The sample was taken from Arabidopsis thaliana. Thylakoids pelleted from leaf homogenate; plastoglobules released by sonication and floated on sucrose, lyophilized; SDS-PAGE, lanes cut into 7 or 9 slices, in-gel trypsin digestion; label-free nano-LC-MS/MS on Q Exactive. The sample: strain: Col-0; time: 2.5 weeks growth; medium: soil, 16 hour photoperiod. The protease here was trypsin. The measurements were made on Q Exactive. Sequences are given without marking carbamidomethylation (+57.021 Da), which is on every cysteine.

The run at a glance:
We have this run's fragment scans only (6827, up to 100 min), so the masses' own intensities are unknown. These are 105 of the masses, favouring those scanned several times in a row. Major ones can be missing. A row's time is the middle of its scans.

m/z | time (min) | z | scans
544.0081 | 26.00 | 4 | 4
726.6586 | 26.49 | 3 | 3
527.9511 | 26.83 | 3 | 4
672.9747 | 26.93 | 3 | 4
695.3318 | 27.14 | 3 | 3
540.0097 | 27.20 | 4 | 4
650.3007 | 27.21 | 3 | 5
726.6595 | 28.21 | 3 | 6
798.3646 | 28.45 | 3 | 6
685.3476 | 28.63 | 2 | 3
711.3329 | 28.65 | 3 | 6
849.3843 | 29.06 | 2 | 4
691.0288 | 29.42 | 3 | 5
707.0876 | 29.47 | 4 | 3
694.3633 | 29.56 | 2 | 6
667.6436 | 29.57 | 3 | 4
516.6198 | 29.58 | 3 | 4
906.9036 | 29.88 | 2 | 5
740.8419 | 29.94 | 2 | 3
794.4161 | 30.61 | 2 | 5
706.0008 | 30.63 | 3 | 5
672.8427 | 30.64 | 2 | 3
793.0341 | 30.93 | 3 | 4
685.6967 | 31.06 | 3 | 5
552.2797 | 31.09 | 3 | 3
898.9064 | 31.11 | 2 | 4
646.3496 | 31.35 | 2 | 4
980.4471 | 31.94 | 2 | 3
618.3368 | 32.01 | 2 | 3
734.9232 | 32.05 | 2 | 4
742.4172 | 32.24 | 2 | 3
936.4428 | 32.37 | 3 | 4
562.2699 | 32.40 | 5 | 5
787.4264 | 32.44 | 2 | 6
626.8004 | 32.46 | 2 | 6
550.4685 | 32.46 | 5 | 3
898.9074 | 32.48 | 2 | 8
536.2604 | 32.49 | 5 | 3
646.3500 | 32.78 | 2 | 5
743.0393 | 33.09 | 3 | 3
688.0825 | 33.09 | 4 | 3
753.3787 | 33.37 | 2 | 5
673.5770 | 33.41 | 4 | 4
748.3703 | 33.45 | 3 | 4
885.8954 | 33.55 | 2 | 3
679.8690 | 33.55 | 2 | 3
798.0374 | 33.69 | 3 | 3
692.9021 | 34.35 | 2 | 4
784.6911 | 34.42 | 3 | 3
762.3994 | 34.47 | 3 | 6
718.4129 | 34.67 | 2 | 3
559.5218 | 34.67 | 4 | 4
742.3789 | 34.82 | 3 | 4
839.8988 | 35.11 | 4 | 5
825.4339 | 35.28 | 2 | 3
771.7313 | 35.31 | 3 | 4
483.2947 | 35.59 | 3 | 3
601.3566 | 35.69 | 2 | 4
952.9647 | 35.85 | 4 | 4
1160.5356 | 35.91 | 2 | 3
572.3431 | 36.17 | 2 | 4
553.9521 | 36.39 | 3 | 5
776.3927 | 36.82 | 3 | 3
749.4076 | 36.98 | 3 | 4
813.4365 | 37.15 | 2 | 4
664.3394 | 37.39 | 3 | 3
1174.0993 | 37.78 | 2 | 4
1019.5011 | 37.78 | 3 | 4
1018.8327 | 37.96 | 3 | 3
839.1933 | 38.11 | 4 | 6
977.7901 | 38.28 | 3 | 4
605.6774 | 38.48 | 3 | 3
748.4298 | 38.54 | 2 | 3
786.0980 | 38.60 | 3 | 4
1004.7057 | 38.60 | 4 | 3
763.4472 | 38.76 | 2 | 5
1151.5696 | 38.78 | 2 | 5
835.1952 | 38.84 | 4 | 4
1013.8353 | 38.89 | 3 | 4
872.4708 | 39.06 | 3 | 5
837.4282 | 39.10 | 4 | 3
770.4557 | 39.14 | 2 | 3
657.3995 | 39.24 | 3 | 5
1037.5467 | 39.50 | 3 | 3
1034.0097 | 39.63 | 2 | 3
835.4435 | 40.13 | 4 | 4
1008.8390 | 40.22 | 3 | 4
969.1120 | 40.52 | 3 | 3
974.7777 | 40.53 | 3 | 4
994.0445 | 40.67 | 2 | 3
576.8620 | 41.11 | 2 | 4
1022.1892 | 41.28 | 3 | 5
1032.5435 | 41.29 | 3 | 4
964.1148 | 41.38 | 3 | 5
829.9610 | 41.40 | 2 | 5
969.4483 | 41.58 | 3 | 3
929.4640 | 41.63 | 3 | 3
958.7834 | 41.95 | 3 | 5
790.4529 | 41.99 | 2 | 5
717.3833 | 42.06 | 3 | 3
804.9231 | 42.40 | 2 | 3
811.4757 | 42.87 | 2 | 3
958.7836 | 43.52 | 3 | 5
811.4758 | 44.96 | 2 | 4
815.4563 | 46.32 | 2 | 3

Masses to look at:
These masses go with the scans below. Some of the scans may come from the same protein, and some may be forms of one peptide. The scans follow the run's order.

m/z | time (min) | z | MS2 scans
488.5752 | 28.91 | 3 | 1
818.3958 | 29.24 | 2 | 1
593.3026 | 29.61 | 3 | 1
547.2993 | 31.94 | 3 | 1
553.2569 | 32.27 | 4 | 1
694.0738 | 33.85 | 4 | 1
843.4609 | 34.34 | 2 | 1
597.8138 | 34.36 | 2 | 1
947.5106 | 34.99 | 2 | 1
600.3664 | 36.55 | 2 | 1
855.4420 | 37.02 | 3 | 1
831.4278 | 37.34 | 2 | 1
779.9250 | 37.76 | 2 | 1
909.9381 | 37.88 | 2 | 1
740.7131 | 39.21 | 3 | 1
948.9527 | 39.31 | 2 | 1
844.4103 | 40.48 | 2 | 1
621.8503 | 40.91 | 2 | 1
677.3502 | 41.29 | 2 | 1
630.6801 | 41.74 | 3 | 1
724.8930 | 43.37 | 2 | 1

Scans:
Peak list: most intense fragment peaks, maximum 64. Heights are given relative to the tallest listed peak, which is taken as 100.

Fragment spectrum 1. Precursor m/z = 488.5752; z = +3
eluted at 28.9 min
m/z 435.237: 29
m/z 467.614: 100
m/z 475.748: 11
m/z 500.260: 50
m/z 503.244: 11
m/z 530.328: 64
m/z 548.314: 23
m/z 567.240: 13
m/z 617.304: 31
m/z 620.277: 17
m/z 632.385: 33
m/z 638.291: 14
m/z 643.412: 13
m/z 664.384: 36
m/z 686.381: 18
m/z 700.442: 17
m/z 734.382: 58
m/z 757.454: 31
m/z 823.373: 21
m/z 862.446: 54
Likeliest peptide: MVFSHQGEIPYR (confidence 0.99)
Matched peaks: 435.237: y3, 548.314: y4, 734.382: y6, 862.446: y7, 500.260: y8++, 617.304: y10++
Probably mixed in: DNHISAAGGIVNAVK/3 at m/z 489.26, with 530.328: y5, 638.291: b6, 643.412: y6, 757.454: y8, 823.373: b9

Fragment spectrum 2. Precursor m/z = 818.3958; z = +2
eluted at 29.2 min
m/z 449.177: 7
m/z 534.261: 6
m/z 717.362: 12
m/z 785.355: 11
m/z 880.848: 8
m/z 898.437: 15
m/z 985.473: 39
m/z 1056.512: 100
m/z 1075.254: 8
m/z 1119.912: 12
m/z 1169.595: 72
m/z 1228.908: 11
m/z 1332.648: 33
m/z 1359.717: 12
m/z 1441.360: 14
Likeliest peptide: MATYLASLNHEETR (confidence 0.99)
Matched peaks: 534.261: y4, 785.355: y6, 898.437: y7, 985.473: y8, 1056.512: y9, 1169.595: y10, 1332.648: y11, 717.362: y12++, 449.177: b4-H2O

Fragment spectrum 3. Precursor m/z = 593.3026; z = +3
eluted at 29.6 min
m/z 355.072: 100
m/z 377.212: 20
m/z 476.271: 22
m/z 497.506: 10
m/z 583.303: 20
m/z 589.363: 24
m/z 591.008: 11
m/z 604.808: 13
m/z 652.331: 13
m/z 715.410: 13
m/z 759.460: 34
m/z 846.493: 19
Likeliest peptide: KDPLESM(+15.99)DSGILVTEK (confidence 0.90)
Matched peaks: 476.271: y4, 759.460: y7, 846.493: y8, 583.303: b5, 652.331: b6-H2O

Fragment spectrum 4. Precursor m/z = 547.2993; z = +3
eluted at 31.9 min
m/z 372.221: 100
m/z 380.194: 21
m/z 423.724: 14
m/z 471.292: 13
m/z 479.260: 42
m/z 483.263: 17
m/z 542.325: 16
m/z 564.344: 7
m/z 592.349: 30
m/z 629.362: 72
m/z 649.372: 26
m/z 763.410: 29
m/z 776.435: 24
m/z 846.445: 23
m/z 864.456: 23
Likeliest peptide: HELVLGNTFSAVPGAK (confidence 0.99)
Matched peaks: 372.221: y4, 471.292: y5, 542.325: y6, 629.362: y7, 776.435: y8, 380.194: b3, 479.260: b4, 592.349: b5, 649.372: b6, 763.410: b7, 864.456: b8, 846.445: b8-H2O, 423.724: b8-H2O++

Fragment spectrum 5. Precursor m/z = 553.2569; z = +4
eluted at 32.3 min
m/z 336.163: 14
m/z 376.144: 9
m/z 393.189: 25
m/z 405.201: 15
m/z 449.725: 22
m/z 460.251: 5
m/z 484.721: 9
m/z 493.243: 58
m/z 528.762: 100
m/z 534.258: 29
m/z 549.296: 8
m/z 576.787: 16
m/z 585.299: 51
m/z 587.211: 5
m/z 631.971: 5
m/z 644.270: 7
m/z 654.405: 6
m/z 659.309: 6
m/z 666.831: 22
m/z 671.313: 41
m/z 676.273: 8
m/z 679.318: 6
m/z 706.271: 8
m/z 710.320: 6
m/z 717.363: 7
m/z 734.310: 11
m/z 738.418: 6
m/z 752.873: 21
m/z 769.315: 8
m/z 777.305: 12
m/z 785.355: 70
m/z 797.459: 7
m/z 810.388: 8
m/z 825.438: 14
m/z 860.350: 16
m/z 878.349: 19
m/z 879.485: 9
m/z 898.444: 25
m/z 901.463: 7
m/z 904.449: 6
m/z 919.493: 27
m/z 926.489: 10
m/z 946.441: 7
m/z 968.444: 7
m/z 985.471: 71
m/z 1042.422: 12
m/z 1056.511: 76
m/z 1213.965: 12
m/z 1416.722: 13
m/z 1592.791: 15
Relative to scan 2, this peptide measures about 574.22 Da heavier. Shared peaks include that scan's y4, y6, y7, y8, y9 and y12++.
Likeliest peptide: TDDDKMATYLASLNHEETR (confidence 0.99)
Matched peaks: 534.258: y4, 671.313: y5, 336.163: y5++, 785.355: y6, 898.444: y7, 449.725: y7++, 985.471: y8, 493.243: y8++, 1056.511: y9, 528.762: y9++, 585.299: y10++, 666.831: y11++, 717.363: y12++, 752.873: y13++, 706.271: b6, 777.305: b7, 878.349: b8, 968.444: y8-NH3, 484.721: y8-NH3++, 576.787: y10-NH3++, 860.350: b8-H2O

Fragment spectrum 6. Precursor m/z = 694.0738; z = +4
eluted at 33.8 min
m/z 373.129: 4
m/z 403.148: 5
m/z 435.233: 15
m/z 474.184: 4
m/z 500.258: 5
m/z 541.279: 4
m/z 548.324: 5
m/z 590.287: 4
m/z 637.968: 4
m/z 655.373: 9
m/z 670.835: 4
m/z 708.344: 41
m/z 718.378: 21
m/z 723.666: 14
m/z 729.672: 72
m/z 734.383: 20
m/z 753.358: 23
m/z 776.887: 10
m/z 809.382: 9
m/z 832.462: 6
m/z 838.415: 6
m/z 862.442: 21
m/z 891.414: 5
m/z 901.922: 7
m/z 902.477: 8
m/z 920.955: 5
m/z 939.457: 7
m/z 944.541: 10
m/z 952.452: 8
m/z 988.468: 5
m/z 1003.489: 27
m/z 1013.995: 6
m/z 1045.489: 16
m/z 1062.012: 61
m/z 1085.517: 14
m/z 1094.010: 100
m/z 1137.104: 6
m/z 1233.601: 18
Compared with scan 1, the neutral mass is about 1309.56 Da heavier. Shared peaks include scan 1's y3, y4, y6, y7 and y8++.
Likeliest peptide: ITADDAPGETWHM(+15.99)VFSHQGEIPYR (confidence 0.90)
Matched peaks: 435.233: y3, 548.324: y4, 734.383: y6, 862.442: y7, 500.258: y8++, 1233.601: y10, 901.922: y14++, 952.452: y15++, 1045.489: y17++, 1094.010: y18++, 729.672: y18+++, 753.358: y19+++, 1062.012: y18-CH4SO++, 403.148: internal TADD

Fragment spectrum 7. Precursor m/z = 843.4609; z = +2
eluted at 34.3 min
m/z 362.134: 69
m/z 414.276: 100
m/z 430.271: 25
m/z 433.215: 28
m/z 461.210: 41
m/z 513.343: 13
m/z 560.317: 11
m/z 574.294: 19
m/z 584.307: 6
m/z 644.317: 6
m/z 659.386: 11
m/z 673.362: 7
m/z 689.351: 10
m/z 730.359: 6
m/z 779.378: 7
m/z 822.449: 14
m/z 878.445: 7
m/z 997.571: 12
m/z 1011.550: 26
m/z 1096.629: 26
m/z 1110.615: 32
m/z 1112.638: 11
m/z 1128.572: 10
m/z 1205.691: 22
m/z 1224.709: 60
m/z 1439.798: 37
Likeliest peptide: unknown

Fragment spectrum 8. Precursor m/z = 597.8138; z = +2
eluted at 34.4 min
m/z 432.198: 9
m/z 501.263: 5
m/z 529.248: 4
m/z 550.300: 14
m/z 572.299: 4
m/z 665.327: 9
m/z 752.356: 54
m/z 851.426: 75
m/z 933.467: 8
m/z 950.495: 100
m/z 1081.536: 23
Likeliest peptide: IMVVSDEVFR (confidence 0.99)
Matched peaks: 550.300: y4, 665.327: y5, 752.356: y6, 851.426: y7, 950.495: y8, 1081.536: y9, 933.467: y8-NH3

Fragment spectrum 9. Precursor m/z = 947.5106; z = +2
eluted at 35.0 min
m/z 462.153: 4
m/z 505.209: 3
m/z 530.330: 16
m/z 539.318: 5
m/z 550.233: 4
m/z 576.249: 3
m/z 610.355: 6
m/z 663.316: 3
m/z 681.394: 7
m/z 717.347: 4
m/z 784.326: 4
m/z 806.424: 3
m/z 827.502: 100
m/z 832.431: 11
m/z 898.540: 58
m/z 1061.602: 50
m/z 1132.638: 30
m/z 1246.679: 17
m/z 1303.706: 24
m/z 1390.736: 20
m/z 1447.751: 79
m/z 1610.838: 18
Likeliest peptide: AVLYGSGNAYAPSLGLAAAK (confidence 0.99)
Matched peaks: 530.330: y6, 827.502: y9, 898.540: y10, 1061.602: y11, 1132.638: y12, 1246.679: y13, 1303.706: y14, 1390.736: y15, 1447.751: y16, 1610.838: y17, 539.318: internal PSLGLA

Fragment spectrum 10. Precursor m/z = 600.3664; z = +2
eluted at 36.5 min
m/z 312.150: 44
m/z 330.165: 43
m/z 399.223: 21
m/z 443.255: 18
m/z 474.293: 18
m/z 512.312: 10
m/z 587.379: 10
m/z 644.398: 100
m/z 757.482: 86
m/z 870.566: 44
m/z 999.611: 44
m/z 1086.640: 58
Likeliest peptide: LSELLGIEVVK (confidence 0.99)
Matched peaks: 474.293: y4, 587.379: y5, 644.398: y6, 757.482: y7, 870.566: y8, 999.611: y9, 1086.640: y10, 330.165: b3, 443.255: b4, 399.223: internal GIEV

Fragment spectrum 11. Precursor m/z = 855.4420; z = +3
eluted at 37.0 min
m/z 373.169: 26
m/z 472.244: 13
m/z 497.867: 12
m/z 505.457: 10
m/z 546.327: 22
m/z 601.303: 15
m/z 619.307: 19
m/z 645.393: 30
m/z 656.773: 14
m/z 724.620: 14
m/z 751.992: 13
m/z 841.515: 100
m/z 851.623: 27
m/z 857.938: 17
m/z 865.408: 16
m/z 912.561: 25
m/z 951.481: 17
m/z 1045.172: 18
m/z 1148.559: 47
Likeliest peptide: GSDLVFITAGM(+15.99)GGGTGSGAAPVVAQISK (confidence 0.90)
Matched peaks: 546.327: y5, 645.393: y6, 841.515: y8, 912.561: y9, 373.169: b4, 472.244: b5, 619.307: b6, 857.938: y20-NH3++, 601.303: b6-H2O

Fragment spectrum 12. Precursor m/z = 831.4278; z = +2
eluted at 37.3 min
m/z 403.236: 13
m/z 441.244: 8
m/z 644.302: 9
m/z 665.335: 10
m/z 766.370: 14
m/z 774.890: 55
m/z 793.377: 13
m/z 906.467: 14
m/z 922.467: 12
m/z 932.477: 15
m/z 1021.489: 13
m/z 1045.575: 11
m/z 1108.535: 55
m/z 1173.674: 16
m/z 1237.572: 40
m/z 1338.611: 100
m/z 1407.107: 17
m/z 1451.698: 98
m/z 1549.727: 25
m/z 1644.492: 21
Likeliest peptide: IPLTESDLQFDLDR (confidence 0.99)
Matched peaks: 403.236: y3, 665.335: y5, 793.377: y6, 906.467: y7, 1021.489: y8, 1108.535: y9, 1237.572: y10, 1338.611: y11, 1451.698: y12, 774.890: y13++, 766.370: y13-NH3++

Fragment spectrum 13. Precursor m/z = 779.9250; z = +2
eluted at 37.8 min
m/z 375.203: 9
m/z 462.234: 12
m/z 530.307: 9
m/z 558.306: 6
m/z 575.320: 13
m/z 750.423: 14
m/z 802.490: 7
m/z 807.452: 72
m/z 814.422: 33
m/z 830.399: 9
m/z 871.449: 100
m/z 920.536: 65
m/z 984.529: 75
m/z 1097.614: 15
Likeliest peptide: TVFNILGPM(+15.99)LNPAR (confidence 0.90)
Matched peaks: 814.422: y7, 871.449: y8, 984.529: y9, 1097.614: y10, 462.234: b4, 575.320: b5, 750.423: y7-CH4SO, 807.452: y8-CH4SO, 920.536: y9-CH4SO, 375.203: internal FNI

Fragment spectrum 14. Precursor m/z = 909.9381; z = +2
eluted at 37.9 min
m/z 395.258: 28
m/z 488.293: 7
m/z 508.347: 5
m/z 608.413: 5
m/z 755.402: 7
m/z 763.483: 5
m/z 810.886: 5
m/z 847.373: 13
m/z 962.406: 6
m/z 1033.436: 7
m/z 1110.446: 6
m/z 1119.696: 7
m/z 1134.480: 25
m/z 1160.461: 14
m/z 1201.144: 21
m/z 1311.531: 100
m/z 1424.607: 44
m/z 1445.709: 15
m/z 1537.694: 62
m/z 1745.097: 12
Likeliest peptide: unidentified

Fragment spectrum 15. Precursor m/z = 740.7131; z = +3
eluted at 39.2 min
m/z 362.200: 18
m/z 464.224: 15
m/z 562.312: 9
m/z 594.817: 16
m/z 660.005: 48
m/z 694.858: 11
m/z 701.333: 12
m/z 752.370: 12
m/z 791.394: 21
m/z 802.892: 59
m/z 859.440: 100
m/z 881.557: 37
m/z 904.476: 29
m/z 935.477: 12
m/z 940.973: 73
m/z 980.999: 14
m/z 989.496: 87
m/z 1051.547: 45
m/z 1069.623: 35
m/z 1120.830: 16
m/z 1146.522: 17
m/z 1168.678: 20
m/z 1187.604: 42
Likeliest peptide: LEPYITDTVHFINDSISQK (confidence 0.99)
Matched peaks: 362.200: y3, 562.312: y5, 791.394: y7, 904.476: y8, 1051.547: y9, 694.858: y12++, 752.370: y13++, 802.892: y14++, 859.440: y15++, 940.973: y16++, 989.496: y17++, 980.999: y17-NH3++

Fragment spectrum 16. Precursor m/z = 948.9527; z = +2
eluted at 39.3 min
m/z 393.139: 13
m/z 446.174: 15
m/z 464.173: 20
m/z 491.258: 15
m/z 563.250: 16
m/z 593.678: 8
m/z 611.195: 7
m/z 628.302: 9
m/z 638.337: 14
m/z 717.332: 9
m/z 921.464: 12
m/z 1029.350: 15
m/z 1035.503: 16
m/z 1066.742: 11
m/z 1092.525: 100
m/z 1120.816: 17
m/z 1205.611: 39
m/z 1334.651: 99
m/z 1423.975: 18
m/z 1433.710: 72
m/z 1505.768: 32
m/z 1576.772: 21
Likeliest peptide: SSM(+15.99)AAVEIGGGPWFGTWK (confidence 0.99)
Matched peaks: 491.258: y4, 638.337: y5, 921.464: y7, 1035.503: y9, 1092.525: y10, 1205.611: y11, 1334.651: y12, 1433.710: y13, 393.139: b4, 464.173: b5, 563.250: b6, 446.174: b5-H2O

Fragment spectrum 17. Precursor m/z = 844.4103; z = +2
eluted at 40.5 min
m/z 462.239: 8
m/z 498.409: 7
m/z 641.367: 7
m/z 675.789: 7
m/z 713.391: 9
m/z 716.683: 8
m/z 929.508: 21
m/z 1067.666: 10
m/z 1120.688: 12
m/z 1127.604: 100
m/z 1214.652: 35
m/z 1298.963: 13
Likeliest peptide: DETGASPTPWAIWTR (confidence 0.90)
Matched peaks: 462.239: y3, 929.508: y7, 1127.604: y9, 1214.652: y10

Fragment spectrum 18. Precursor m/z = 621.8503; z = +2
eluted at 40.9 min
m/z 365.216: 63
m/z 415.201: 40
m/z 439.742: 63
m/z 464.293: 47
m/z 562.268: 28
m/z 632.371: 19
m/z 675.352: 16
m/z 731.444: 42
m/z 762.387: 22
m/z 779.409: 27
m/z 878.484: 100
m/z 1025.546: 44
Likeliest peptide: LPGPNQLASFAK (confidence 0.35)
Matched peaks: 439.742: y8++, 365.216: b4, 878.484: b9, 1025.546: b10

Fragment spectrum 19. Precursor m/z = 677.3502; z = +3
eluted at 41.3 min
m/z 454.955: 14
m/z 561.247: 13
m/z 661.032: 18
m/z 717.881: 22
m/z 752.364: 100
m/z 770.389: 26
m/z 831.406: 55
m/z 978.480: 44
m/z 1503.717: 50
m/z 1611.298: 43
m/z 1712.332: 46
Likeliest peptide: GVLVGTPEEAVAHFFETAR (confidence 0.60)
Matched peaks: 770.389: y6, 978.480: y8, 1503.717: y13, 752.364: y13++, 831.406: y15++, 561.247: internal HFFE

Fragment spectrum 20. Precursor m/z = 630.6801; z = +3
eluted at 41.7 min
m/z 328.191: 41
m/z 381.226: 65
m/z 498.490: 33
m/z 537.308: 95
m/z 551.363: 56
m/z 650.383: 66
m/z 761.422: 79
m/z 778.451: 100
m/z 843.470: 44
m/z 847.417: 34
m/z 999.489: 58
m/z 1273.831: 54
Likeliest peptide: LDVLSDLNEIQLGVAYK (confidence 0.90)
Matched peaks: 537.308: y5, 650.383: y6, 778.451: y7, 328.191: b3, 999.489: b9, 761.422: y7-NH3

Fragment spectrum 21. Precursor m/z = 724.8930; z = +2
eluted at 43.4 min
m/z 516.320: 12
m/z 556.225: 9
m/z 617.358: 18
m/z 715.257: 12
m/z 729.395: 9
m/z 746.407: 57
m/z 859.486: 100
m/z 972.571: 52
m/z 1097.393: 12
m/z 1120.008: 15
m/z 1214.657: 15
Likeliest peptide: SFNQLIETLIDR (confidence 0.99)
Matched peaks: 516.320: y4, 617.358: y5, 746.407: y6, 859.486: y7, 972.571: y8, 1214.657: y10

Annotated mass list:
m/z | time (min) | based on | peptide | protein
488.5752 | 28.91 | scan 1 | MVFSHQGEIPYR | LFNR2
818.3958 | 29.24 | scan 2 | MATYLASLNHEETR | HEMC
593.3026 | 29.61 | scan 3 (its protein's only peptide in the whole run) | KDPLESM(+15.99)DSGILVTEK | CHLI2 (rests on one peptide)
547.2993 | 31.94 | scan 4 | HELVLGNTFSAVPGAK | VTE1
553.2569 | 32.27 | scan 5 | TDDDKMATYLASLNHEETR | HEMC
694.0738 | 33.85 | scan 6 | ITADDAPGETWHM(+15.99)VFSHQGEIPYR | LFNR2
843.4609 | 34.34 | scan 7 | unknown | -
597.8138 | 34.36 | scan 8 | IMVVSDEVFR | CORI3
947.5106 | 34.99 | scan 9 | AVLYGSGNAYAPSLGLAAAK | CORI3
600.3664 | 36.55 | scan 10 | LSELLGIEVVK | At1g56190
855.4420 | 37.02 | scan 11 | GSDLVFITAGM(+15.99)GGGTGSGAAPVVAQISK | FTSZ1
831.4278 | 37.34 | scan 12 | IPLTESDLQFDLDR | EMB1144
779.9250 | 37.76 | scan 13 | TVFNILGPM(+15.99)LNPAR | PAT1
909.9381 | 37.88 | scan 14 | unknown | -
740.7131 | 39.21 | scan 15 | LEPYITDTVHFINDSISQK | PURA
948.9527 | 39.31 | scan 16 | SSM(+15.99)AAVEIGGGPWFGTWK | VTE1
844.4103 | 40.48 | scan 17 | DETGASPTPWAIWTR | S-ACP-DES5
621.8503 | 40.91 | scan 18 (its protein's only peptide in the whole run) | LPGPNQLASFAK (only a guess) | Uncharacterized protein (Q0WSM8), if the peptide is right (rests on one peptide)
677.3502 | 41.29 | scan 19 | GVLVGTPEEAVAHFFETAR (uncertain) | HEME1, if the peptide is right
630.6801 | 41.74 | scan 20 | LDVLSDLNEIQLGVAYK | PURA
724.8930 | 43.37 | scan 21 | SFNQLIETLIDR | PAT1

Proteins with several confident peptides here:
- Scans 1 and 6: 2 peptides of Ferredoxin--NADP reductase, leaf isozyme 2, chloroplastic (LFNR2, Q8W493). These scans cover residues 103-126 of its 369 residues.
- Scans 2 and 5: 2 peptides of Porphobilinogen deaminase, chloroplastic (HEMC, Q43316). These scans cover residues 281-299 of its 382 residues.
- Scans 4 and 16: 2 peptides of Tocopherol cyclase, chloroplastic (VTE1, Q94FY7). These scans cover residues 165-180 and 436-453 of its 488 residues.
- Scans 8 and 9: 2 peptides of Cystine lyase CORI3 (CORI3, Q9SUR6). These scans cover residues 64-83 and 207-216 of its 422 residues.
- Scans 13 and 21: 2 peptides of Anthranilate phosphoribosyltransferase, chloroplastic (PAT1, Q02166). These scans cover residues 107-118 and 277-290 of its 444 residues.
- Scans 15 and 20: 2 peptides of Adenylosuccinate synthetase, chloroplastic (PURA, Q96529). These scans cover residues 262-280 and 397-413 of its 490 residues.